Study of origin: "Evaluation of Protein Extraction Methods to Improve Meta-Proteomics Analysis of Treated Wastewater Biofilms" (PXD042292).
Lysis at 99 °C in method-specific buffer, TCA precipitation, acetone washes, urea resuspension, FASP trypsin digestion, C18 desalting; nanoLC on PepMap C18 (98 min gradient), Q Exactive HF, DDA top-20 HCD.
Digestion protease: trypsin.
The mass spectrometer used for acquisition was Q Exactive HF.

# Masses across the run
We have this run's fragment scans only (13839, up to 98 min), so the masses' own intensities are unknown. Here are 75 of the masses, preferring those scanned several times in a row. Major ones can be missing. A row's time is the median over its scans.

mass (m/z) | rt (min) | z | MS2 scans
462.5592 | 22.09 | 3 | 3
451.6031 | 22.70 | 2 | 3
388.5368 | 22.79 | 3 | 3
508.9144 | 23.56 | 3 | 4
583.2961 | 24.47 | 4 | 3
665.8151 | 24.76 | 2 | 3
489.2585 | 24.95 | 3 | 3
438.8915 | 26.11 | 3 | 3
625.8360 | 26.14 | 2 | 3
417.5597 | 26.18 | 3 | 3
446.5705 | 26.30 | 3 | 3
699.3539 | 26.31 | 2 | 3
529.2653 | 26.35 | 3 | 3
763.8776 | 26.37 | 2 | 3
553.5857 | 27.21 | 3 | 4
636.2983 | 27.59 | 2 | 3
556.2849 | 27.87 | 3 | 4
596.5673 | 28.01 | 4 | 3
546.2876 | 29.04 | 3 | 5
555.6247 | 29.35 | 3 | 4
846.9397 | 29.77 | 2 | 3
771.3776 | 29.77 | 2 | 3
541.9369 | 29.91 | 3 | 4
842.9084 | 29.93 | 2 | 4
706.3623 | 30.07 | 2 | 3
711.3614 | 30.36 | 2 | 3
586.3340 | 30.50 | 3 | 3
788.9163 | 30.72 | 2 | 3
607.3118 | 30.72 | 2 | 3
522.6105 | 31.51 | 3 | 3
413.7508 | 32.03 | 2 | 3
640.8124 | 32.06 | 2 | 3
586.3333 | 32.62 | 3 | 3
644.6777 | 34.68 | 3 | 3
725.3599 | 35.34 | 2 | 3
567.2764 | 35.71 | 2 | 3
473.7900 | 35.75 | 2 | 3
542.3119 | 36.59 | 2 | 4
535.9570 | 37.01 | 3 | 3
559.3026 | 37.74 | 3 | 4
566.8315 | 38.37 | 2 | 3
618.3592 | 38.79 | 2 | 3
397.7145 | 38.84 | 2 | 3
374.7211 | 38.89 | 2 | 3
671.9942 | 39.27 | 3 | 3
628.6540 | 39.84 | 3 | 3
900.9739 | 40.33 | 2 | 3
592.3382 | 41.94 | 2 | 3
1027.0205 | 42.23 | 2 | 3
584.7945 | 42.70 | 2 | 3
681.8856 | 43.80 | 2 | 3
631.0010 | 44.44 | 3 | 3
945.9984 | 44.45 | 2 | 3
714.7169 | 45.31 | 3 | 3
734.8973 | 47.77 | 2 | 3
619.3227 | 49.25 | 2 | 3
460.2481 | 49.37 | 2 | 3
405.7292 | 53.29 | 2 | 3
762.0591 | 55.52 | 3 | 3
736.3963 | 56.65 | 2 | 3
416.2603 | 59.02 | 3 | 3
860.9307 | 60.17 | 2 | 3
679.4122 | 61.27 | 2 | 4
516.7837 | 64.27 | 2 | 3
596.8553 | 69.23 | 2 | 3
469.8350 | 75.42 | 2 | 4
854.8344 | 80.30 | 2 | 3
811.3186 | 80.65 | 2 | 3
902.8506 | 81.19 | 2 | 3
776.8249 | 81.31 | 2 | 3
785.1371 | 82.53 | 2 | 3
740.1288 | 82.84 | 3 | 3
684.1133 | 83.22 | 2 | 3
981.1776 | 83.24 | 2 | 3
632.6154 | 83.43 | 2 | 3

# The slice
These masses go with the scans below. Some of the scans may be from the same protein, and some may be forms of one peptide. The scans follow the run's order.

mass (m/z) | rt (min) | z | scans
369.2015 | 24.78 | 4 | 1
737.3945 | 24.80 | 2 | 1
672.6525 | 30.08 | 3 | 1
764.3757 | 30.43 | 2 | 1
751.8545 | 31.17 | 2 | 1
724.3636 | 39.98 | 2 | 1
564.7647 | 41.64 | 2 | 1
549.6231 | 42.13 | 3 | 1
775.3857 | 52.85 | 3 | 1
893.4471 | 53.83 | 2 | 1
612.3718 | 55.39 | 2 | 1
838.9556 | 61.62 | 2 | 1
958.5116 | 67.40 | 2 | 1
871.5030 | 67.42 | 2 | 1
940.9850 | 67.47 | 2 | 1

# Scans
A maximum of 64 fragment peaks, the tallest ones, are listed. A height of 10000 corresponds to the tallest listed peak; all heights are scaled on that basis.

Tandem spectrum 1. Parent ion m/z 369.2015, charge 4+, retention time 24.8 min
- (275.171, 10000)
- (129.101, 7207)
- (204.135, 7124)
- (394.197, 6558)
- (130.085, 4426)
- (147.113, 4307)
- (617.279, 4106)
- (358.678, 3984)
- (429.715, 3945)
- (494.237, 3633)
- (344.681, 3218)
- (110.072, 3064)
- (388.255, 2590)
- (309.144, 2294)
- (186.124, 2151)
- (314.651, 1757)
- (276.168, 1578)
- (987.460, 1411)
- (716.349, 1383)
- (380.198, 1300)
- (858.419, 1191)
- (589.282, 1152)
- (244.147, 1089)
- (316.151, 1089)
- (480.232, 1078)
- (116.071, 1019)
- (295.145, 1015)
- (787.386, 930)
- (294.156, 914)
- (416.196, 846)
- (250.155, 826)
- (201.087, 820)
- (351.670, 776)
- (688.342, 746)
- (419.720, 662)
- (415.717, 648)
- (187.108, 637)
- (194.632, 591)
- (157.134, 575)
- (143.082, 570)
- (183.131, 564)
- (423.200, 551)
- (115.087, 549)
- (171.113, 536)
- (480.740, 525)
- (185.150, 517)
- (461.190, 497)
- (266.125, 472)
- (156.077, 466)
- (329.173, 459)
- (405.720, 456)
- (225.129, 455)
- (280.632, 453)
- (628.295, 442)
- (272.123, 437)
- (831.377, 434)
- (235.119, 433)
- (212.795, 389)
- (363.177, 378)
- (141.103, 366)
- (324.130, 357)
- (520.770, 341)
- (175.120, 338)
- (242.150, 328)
Peak annotations:
- 147.113: y1 +K
- 204.135: y2 +G
- 275.171: y3 +A
- 388.255: y4 +I
- 194.632: y4^2
- 294.156: b3 +GVH
- 423.200: b4 +E
- 617.279: b6 +GH
- 309.144: b6^2
- 716.349: b7 +V
- 358.678: b7^2
- 787.386: b8 +A
- 394.197: b8^2
- 858.419: b9 +A
- 429.715: b9^2
- 987.460: b10 +E
- 494.237: b10^2
- 130.085: y1-NH3
- 186.124: y2-H2O
- 187.108: y2-NH3
- 129.101: a2
- 589.282: a6
- 115.087: internal AA-CO
- 143.082: internal AA
- 171.113: internal VA
- 201.087: internal AE
- 242.150: internal VAA
- 272.123: internal AAE
- 324.130: internal HEG
- 461.190: internal HEGH
- 110.072: imm H
Proposed sequence: GVHEGHVAAEVIAGK (confidence 0.99)

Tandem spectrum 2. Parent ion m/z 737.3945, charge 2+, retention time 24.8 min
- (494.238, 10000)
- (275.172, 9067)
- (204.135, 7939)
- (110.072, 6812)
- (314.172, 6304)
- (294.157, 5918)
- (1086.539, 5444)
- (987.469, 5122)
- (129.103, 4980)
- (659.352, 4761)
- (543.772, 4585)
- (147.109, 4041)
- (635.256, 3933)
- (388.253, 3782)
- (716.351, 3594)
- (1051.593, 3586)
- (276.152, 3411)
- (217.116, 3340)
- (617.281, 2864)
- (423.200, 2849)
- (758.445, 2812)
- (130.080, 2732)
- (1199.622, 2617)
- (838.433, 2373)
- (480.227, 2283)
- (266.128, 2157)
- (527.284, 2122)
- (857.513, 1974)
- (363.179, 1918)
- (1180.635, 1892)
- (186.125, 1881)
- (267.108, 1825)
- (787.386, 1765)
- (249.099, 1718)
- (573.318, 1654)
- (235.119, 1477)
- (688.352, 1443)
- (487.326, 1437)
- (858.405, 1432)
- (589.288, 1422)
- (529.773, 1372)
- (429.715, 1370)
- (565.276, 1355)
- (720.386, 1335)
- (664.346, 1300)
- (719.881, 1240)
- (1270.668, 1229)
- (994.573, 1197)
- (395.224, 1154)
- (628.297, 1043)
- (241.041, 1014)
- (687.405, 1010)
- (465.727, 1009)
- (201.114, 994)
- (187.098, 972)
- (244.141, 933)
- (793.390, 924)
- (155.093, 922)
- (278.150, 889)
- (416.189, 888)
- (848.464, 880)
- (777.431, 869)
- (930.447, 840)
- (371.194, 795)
Same neutral mass as scan 1, at another charge and at about the same time. Shared peaks include scan 1's b7, b8, b9^2, b10, b10^2, y2, y3 and y4.
Peak annotations:
- 204.135: y2 +GK
- 275.172: y3 +A
- 388.253: y4 +I
- 487.326: y5 +V
- 687.405: y7 +AE
- 758.445: y8 +A
- 857.513: y9 +V
- 994.573: y10 +H
- 1051.593: y11 +G
- 1180.635: y12 +E
- 659.352: y13^2 +H
- 294.157: b3 +GVH
- 423.200: b4 +E
- 480.227: b5 +G
- 617.281: b6 +H
- 716.351: b7 +V
- 787.386: b8 +A
- 429.715: b9^2 +A
- 987.469: b10 +E
- 494.238: b10^2
- 1086.539: b11 +V
- 543.772: b11^2
- 1199.622: b12 +I
- 1270.668: b13 +A
- 664.346: b14^2 +G
- 186.125: y2-H2O
- 129.103: a2
- 589.288: a6
- 688.352: a7
- 249.099: internal HE-H2O
- 267.108: internal HE
- 371.194: internal VAAE
- 110.072: imm H
Proposed sequence: GVHEGHVAAEVIAGK (confidence 0.99)

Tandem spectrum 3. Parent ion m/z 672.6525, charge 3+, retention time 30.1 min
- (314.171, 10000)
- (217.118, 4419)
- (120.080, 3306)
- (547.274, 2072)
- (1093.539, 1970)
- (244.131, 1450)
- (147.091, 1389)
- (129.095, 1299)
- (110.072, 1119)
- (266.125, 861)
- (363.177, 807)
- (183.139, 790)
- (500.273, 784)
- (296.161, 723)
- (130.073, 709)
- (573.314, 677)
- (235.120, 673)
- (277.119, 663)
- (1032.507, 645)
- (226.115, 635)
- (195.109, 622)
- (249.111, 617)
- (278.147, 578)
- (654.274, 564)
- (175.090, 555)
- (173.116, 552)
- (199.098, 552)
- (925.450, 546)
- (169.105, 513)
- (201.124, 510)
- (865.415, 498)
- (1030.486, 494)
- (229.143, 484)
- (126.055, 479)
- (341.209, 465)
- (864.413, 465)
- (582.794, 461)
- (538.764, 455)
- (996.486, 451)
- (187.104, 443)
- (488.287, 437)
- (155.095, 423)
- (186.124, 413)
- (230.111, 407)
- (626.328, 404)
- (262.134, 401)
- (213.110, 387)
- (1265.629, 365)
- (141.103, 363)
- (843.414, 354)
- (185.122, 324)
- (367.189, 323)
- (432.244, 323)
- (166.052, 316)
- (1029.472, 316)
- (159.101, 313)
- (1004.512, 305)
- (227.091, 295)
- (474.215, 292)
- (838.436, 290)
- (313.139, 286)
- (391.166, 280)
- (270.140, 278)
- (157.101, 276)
Peak annotations:
- 432.244: y4
- 626.328: y6 +GH
- 925.450: y9 +GNQ
- 996.486: y10 +A
- 1093.539: y11 +P
- 547.274: y11^2
- 582.794: y12^2 +A
- 1265.629: y13 +T
- 244.131: y2-H2O
- 538.764: y11-NH3^2
- 110.072: imm H
- 120.080: imm F
Proposed sequence: SSFENSVTAPAGNQGHGLDK (confidence 0.90)

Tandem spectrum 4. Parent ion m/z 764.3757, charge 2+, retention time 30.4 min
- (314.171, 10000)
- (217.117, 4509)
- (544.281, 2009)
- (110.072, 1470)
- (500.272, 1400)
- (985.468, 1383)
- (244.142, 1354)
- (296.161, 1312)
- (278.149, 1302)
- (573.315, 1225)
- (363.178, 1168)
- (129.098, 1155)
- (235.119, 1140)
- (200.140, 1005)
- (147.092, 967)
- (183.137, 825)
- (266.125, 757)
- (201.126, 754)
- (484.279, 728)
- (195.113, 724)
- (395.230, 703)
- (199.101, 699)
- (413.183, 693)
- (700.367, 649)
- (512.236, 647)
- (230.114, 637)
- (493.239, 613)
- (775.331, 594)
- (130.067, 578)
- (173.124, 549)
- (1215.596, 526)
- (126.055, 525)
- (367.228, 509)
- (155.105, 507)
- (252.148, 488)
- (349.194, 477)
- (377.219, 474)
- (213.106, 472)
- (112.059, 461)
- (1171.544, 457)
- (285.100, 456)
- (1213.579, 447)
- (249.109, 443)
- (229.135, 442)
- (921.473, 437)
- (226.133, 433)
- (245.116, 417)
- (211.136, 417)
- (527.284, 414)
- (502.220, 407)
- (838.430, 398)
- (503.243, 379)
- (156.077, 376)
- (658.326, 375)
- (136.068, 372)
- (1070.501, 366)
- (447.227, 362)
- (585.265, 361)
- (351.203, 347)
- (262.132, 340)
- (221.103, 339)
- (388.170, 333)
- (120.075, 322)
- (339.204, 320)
Peak annotations:
- 512.236: y4
- 1070.501: y10
- 1171.544: y11 +T
- 245.116: y2-NH3
- 200.140: a2
Proposed sequence: NLQTGATETVSYDK with an M+1 precursor (confidence 0.55)

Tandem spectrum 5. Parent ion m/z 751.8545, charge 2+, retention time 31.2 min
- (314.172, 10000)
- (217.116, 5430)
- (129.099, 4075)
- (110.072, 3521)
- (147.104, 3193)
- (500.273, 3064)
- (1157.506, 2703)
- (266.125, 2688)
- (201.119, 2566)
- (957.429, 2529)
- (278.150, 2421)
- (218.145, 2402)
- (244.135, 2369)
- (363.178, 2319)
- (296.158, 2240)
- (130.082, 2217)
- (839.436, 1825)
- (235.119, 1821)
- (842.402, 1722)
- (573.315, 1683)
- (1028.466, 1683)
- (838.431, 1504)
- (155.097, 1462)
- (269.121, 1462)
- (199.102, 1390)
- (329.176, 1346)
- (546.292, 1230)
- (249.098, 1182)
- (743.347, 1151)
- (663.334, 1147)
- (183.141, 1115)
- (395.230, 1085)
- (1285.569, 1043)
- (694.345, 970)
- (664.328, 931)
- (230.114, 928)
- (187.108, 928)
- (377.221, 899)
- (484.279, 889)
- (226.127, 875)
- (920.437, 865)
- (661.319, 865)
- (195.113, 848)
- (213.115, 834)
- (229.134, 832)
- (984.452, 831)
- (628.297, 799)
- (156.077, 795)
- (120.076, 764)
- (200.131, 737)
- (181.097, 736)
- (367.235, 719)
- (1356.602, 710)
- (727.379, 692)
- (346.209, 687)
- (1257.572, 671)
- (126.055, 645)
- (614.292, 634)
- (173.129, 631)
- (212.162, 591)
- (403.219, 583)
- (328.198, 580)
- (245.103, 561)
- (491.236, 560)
Peak annotations:
- 346.209: y3 +QAK
- 546.292: y5 +AE
- 661.319: y6 +D
- 694.345: y12^2
- 614.292: b5
- 727.379: b6 +I
- 842.402: b7 +D
- 957.429: b8 +D
- 1028.466: b9 +A
- 1157.506: b10 +E
- 1285.569: b11 +Q
- 1356.602: b12 +A
- 328.198: y3-H2O
- 1257.572: y11-NH3
- 743.347: precursor-NH3^2
Proposed sequence: DINRDIDDAEQAK (confidence 0.99)

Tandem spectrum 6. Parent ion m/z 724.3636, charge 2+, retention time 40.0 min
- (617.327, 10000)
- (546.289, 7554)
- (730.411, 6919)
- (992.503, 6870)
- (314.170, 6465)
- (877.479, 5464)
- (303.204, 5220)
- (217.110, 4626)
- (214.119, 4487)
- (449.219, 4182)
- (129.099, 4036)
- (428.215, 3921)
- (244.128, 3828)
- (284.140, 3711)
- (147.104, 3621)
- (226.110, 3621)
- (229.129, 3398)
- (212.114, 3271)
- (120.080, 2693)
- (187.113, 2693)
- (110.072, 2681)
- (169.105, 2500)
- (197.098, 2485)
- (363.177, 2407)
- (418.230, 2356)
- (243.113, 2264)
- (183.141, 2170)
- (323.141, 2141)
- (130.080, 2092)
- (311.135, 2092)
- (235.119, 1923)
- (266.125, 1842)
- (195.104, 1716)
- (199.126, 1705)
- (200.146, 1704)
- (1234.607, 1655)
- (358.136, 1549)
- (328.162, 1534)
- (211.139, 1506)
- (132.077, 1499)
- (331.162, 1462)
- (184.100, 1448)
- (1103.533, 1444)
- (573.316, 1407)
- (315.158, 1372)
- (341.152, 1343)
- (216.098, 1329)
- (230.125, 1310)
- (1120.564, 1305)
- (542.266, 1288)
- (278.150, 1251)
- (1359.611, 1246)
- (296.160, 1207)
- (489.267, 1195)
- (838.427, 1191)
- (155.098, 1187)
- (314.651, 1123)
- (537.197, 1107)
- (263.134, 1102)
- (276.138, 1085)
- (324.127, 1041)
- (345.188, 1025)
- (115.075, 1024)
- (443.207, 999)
Peak annotations:
- 303.204: y3 +GVK
- 418.230: y4 +D
- 489.267: y5 +A
- 546.289: y6 +G
- 617.327: y7 +A
- 730.411: y8 +L
- 877.479: y9 +F
- 992.503: y10 +D
- 1120.564: y11 +Q
- 1234.607: y12 +N
- 214.119: b2 +VN
- 328.162: b3 +N
- 1103.533: y11-NH3
- 311.135: b3-NH3
- 358.136: internal NQD
- 120.080: imm F
Proposed sequence: VNNQDFLAGADGVK (confidence 0.99)

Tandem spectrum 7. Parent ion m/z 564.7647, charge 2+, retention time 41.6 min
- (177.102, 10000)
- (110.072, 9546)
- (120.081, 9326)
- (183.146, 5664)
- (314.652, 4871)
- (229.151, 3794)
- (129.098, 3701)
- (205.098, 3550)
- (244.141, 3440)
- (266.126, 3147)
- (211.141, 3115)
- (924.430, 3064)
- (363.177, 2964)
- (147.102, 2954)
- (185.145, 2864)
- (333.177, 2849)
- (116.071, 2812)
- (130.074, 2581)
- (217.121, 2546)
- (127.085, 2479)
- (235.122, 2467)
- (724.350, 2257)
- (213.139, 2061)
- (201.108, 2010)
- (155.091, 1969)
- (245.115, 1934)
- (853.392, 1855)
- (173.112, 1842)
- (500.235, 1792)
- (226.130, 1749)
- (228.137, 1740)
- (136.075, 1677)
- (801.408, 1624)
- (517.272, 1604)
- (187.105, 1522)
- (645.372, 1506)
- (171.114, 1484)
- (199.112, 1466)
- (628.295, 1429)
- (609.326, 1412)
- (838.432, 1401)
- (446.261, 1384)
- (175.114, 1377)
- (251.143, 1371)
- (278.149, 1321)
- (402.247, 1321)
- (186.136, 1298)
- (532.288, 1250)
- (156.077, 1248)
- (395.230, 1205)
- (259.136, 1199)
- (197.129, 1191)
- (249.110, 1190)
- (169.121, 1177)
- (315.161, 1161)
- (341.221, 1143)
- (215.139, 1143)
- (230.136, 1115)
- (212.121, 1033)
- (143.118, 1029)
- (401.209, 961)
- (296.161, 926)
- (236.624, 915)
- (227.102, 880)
Peak annotations:
- 333.177: y3 +GEK
- 446.261: y4 +L
- 609.326: y5 +Y
- 724.350: y6 +D
- 853.392: y7 +E
- 924.430: y8 +A
- 205.098: b2 +GF
- 296.161: y5-H2O^2
- 177.102: a2
- 120.081: imm F
- 136.075: imm Y
Proposed sequence: GFAEDYLGEK (confidence 0.99)

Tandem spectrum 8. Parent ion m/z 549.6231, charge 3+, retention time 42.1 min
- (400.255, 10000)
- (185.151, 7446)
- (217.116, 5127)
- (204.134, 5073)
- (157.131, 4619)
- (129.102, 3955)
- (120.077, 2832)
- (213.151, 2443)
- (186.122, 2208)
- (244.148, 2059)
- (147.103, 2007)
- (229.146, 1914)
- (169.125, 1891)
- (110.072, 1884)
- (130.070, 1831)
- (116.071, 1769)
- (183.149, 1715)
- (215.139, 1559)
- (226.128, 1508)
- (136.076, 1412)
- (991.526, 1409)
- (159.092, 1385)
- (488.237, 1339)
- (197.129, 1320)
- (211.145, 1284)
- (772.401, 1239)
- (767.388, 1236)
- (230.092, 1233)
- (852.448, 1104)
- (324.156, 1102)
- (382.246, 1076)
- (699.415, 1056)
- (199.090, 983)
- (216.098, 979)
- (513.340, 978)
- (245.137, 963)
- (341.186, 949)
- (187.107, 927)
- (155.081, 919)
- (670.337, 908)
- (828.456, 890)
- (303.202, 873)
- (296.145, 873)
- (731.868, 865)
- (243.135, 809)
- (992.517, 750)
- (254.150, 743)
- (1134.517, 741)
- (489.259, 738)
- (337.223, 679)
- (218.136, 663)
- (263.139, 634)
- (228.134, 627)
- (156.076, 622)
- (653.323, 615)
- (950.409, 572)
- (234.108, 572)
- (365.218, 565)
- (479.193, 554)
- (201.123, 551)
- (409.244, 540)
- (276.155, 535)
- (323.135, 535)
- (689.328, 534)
Peak annotations:
- 204.134: y2 +GK
- 303.202: y3 +V
- 400.255: y4 +P
- 513.340: y5 +L
- 699.415: y6 +W
- 828.456: y7 +E
- 991.526: y8 +Y
- 731.868: y12^2
- 767.388: y13^2 +A
- 1134.517: b9
- 129.102: y1-H2O
- 186.122: y2-H2O
- 187.107: y2-NH3
- 382.246: y4-H2O
- 157.131: a2
- 254.150: internal PVG
- 479.193: internal YEW
- 136.076: imm Y
- 159.092: imm W
Proposed sequence: IANDNKYEWLPVGK (confidence 0.99)

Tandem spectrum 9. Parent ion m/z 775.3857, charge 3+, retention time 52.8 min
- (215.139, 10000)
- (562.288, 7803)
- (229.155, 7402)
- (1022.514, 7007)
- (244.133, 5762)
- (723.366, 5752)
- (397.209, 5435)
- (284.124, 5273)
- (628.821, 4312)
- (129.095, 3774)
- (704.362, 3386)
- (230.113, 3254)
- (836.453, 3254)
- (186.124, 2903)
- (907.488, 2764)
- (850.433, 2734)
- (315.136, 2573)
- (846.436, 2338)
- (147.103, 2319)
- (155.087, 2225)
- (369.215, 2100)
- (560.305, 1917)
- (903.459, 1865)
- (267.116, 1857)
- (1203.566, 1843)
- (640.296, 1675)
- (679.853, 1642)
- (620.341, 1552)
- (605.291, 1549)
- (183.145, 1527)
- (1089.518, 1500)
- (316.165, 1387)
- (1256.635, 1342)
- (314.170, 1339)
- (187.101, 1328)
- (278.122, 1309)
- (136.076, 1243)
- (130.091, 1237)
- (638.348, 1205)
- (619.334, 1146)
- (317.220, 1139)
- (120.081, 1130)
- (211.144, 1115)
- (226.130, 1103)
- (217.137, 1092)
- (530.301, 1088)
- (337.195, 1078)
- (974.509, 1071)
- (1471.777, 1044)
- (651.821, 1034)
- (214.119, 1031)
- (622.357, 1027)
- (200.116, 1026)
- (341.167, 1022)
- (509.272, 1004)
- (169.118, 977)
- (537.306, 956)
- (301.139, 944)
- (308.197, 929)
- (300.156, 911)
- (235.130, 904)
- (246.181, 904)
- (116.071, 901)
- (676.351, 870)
Peak annotations:
- 246.181: y2 +VK
- 317.220: y3 +A
- 560.305: y5 +NE
- 723.366: y6 +Y
- 836.453: y7 +L
- 907.488: y8 +A
- 1022.514: y9 +D
- 605.291: b5
- 704.362: b6 +V
- 846.436: b8 +AA
- 903.459: b9 +G
- 1089.518: b11 +AD
- 1203.566: b12 +N
- 651.821: b13^2 +V
- 229.155: y2-NH3
- 300.156: internal EAV
- 120.081: imm F
- 136.076: imm Y
Proposed sequence: KFEEAVAAGADNVDALYNEAVK (confidence 0.99)

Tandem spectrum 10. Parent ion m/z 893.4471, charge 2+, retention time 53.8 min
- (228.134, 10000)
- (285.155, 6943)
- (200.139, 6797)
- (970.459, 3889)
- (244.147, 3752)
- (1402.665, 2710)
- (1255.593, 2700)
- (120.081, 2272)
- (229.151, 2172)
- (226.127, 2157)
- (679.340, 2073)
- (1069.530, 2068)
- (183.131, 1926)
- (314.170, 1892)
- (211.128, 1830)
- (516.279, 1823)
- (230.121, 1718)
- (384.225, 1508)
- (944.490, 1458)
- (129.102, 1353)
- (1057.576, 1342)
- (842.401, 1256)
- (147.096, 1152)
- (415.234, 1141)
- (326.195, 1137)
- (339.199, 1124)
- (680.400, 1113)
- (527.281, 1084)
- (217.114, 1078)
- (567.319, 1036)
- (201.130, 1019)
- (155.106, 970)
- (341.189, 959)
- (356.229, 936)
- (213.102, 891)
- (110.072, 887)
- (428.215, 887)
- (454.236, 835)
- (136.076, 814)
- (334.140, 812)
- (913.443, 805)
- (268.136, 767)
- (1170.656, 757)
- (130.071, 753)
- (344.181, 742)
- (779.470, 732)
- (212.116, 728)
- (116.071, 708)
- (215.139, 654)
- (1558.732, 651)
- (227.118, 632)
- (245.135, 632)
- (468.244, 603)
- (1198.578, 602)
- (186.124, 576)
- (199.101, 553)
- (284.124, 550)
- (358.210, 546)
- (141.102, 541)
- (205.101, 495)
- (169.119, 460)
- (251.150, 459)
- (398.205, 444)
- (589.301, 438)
Peak annotations:
- 358.210: y3 +NPK
- 415.234: y4 +G
- 516.279: y5 +T
- 679.340: y6 +Y
- 842.401: y7 +Y
- 913.443: y8 +A
- 970.459: y9 +G
- 1069.530: y10 +V
- 1198.578: y11 +E
- 1255.593: y12 +G
- 1402.665: y13 +F
- 1558.732: y15 +GV
- 228.134: b2 +NI
- 285.155: b3 +G
- 384.225: b4 +V
- 944.490: b10
- 129.102: y1-H2O
- 398.205: y4-NH3
- 200.139: a2
- 356.229: a4
- 334.140: internal FGE
- 120.081: imm F
- 136.076: imm Y
Proposed sequence: NIGVFGEVGAYYTGNPK (confidence 0.99)

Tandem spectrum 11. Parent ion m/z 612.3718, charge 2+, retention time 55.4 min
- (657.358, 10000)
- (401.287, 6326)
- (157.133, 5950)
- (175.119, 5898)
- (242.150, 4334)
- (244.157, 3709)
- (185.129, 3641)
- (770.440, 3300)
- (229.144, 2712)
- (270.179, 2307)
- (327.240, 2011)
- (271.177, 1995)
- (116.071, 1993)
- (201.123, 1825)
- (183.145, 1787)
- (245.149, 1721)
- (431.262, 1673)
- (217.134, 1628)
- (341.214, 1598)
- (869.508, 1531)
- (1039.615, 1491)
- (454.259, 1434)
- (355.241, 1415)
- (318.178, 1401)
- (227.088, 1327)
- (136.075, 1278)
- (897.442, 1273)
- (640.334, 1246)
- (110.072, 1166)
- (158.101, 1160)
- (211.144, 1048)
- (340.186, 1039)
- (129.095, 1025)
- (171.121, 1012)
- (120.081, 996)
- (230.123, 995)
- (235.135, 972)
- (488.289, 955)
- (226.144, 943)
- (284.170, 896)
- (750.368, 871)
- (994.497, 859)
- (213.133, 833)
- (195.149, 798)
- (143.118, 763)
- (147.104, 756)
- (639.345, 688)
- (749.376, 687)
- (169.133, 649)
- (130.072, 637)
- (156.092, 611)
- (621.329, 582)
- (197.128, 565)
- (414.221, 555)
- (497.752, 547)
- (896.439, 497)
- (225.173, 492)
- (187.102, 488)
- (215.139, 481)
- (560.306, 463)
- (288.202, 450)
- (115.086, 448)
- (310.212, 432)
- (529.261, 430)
Peak annotations:
- 318.178: y3 +NGK
- 431.262: y4 +L
- 560.306: y5 +E
- 657.358: y6 +P
- 770.440: y7 +I
- 869.508: y8 +V
- 1039.615: y10 +GL
- 185.129: b2 +AI
- 242.150: b3 +G
- 639.345: y6-H2O
- 640.334: y6-NH3
- 157.133: a2
- 270.179: internal GLV
- 310.212: internal VIP
- 340.186: internal IPE
Proposed sequence: AIGLVIPELNGK (confidence 0.99)

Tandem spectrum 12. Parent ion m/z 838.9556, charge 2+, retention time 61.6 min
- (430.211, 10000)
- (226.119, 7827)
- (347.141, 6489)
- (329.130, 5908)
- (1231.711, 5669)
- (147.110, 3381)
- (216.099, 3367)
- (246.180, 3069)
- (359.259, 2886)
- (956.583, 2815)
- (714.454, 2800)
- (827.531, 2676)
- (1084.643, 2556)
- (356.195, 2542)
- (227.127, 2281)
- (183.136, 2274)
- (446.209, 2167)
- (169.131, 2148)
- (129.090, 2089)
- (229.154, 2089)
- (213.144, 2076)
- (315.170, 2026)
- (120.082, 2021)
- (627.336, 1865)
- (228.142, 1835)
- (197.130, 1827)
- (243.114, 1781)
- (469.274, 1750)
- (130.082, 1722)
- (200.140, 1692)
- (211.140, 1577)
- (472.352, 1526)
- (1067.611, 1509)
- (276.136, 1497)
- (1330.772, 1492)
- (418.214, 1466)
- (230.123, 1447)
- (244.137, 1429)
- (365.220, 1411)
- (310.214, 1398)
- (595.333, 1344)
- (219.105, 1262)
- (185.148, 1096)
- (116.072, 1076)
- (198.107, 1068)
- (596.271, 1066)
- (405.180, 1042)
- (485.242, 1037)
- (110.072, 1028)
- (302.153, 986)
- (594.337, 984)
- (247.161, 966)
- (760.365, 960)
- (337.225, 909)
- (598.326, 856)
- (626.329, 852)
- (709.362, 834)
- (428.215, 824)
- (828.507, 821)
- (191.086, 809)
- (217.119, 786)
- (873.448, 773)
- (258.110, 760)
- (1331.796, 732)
Peak annotations:
- 147.110: y1 +K
- 246.180: y2 +V
- 359.259: y3 +I
- 472.352: y4 +I
- 714.454: y6 +NQ
- 827.531: y7 +I
- 956.583: y8 +E
- 1084.643: y9 +Q
- 1231.711: y10 +F
- 1330.772: y11 +V
- 347.141: b3 +MSQ
- 446.209: b4 +V
- 229.154: y2-NH3
- 1067.611: y9-NH3
- 329.130: b3-H2O
- 191.086: a2
- 418.214: a4
- 315.170: internal SQV
- 356.195: internal INQ
- 405.180: internal FQE
- 120.082: imm F
Proposed sequence: MSQVFQEINQIIVK (confidence 0.99)

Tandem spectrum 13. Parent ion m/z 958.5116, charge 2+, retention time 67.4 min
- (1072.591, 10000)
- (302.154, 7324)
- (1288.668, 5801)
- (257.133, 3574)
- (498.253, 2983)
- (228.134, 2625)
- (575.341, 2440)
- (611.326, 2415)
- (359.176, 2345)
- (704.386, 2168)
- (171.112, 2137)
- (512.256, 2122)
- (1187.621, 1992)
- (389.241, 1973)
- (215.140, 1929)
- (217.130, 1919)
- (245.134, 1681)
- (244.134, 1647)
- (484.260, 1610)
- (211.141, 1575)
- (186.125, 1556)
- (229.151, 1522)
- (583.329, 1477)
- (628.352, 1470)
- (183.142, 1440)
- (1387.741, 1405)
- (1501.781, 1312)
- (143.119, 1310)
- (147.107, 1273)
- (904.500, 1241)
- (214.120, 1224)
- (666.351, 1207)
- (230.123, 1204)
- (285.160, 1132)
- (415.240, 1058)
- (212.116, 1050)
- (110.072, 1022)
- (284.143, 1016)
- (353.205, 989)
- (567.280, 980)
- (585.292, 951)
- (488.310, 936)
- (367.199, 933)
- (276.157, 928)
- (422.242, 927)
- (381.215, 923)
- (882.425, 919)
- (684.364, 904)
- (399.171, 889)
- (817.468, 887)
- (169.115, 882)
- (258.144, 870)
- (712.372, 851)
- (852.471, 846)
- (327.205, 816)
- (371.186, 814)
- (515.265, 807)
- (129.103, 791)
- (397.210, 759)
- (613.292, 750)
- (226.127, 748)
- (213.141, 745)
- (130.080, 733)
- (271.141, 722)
Peak annotations:
- 276.157: y2 +EK
- 389.241: y3 +L
- 488.310: y4 +V
- 575.341: y5 +S
- 704.386: y6 +E
- 817.468: y7 +I
- 904.500: y8 +S
- 1072.591: y10 +PA
- 1187.621: y11 +D
- 1288.668: y12 +T
- 1387.741: y13 +V
- 1501.781: y14 +N
- 171.112: b2 +GL
- 302.154: b3 +M
- 415.240: b4 +L
- 628.352: b6 +NV
- 129.103: y1-H2O
- 258.144: y2-H2O
- 284.143: b3-H2O
- 512.256: b5-NH3
- 611.326: b6-NH3
- 712.372: b7-NH3
- 143.119: a2
- 186.125: internal NV-CO
- 214.120: internal NV
- 228.134: internal LN
- 245.134: internal LM
- 327.205: internal LNV
- 359.176: internal MLN
- 585.292: internal PASIES
Proposed sequence: GLMLNVTDPASIESVLEK (confidence 0.99)

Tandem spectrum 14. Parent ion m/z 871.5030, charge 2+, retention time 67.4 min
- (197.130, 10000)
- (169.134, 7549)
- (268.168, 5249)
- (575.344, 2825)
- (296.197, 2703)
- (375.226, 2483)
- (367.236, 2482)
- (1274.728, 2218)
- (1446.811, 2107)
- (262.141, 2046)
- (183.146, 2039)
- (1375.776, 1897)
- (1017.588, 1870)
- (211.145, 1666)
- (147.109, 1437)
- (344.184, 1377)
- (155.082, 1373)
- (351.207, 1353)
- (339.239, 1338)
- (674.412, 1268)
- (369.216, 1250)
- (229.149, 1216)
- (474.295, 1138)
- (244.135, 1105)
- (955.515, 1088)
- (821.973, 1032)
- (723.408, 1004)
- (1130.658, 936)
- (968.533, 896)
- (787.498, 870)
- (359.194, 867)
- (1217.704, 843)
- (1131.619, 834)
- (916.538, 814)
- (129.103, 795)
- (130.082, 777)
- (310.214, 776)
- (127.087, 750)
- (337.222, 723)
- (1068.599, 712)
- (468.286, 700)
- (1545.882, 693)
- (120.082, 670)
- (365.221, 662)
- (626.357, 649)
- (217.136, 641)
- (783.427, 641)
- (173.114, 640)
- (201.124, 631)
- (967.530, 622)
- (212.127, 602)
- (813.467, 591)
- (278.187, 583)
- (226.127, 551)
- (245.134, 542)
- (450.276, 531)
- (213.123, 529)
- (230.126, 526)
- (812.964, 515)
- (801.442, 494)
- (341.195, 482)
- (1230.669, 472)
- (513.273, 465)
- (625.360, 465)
Peak annotations:
- 262.141: y2 +DK
- 375.226: y3 +L
- 474.295: y4 +V
- 575.344: y5 +T
- 674.412: y6 +V
- 787.498: y7 +L
- 916.538: y8 +E
- 1017.588: y9 +T
- 1217.704: y11 +SL
- 1274.728: y12 +G
- 1375.776: y13 +T
- 1446.811: y14 +A
- 1545.882: y15 +V
- 821.973: y16^2 +P
- 197.130: b2 +VP
- 296.197: b3 +V
- 367.236: b4 +A
- 468.286: b5 +T
- 955.515: b10
- 1068.599: b11 +L
- 129.103: y1-H2O
- 812.964: y16-H2O^2
- 278.187: b3-H2O
- 450.276: b5-H2O
- 169.134: a2
- 339.239: a4
- 201.124: internal SL
- 268.168: internal PVA
- 344.184: internal LTE
- 359.194: internal TGSL
- 369.216: internal PVAT
- 513.273: internal PVATGS
- 813.467: y16-H2O^2 13C
Proposed sequence: VPVATGSLTELVTVLDK (confidence 0.60); alternatively VPVATGSLTELTVVLDK (confidence 0.40)

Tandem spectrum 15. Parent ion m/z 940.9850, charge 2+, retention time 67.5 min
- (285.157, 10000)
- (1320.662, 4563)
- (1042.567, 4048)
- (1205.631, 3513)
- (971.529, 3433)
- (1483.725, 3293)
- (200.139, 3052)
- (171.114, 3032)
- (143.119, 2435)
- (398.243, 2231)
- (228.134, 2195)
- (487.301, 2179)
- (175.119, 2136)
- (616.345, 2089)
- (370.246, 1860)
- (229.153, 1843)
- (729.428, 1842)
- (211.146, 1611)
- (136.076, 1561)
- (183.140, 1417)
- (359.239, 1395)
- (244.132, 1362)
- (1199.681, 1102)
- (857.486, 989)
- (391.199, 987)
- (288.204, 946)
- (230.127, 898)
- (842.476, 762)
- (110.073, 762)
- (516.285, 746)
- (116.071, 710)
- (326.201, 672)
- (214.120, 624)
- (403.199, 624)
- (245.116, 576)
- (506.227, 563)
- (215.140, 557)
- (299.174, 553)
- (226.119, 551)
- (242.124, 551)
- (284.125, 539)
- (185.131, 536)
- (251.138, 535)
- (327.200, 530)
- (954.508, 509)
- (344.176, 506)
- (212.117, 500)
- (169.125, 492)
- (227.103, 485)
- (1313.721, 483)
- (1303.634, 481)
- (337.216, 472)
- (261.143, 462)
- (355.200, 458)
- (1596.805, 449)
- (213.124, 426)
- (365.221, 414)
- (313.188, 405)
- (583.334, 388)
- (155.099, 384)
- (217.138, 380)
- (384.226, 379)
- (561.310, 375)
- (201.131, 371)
Peak annotations:
- 175.119: y1 +R
- 288.204: y2 +L
- 359.239: y3 +A
- 487.301: y4 +Q
- 616.345: y5 +E
- 729.428: y6 +L
- 857.486: y7 +Q
- 971.529: y8 +N
- 1042.567: y9 +A
- 1205.631: y10 +Y
- 1320.662: y11 +D
- 1483.725: y12 +Y
- 1596.805: y13 +L
- 171.114: b2 +AV
- 285.157: b3 +N
- 398.243: b4 +L
- 561.310: b5 +Y
- 954.508: y8-NH3
- 1303.634: y11-NH3
- 143.119: a2
- 370.246: a4
- 200.139: internal NL-CO
- 214.120: internal VN
- 228.134: internal NL
- 313.188: internal QAL
- 391.199: internal NLY
- 506.227: internal NLYD
- 136.076: imm Y
Proposed sequence: AVNLYDYANQLEQALR (confidence 0.90)

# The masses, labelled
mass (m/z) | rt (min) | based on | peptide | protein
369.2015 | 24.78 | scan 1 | GVHEGHVAAEVIAGK | lpdA
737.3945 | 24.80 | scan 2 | GVHEGHVAAEVIAGK | lpdA
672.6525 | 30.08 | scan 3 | SSFENSVTAPAGNQGHGLDK | acnA
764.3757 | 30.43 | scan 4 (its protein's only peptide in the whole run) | NLQTGATETVSYDK with an M+1 precursor (uncertain) | nox, if the peptide is right (rests on one peptide)
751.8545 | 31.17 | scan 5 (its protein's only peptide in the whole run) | DINRDIDDAEQAK | atpF (rests on one peptide)
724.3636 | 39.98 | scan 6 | VNNQDFLAGADGVK | carO
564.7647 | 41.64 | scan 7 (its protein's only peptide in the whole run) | GFAEDYLGEK | dnaK (rests on one peptide)
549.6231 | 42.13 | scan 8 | IANDNKYEWLPVGK | carO
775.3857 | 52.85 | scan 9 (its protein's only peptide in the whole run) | KFEEAVAAGADNVDALYNEAVK | rpsT (rests on one peptide)
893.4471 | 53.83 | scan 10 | NIGVFGEVGAYYTGNPK | carO
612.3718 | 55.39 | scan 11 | AIGLVIPELNGK | gap-2
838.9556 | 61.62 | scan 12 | MSQVFQEINQIIVK | SAV1845
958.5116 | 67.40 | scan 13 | GLMLNVTDPASIESVLEK | fabG
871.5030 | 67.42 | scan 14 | VPVATGSLTELVTVLDK (uncertain) | gap-2, if the peptide is right
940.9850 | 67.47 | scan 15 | AVNLYDYANQLEQALR | SAV1845

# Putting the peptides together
- Scans 6, 8 and 10: 3 peptides of Ornithine uptake porin CarO (carO, A0AAP3J1Y4, Acinetobacter junii). These scans cover residues 145-158, 184-200 and 228-241 of its 248 residues.
- Scans 12 and 15: 2 peptides of UPF0342 protein SAV1845 (SAV1845, Q99T33, Staphylococcus aureus). These scans cover residues 2-17 and 93-106 of its 114 residues.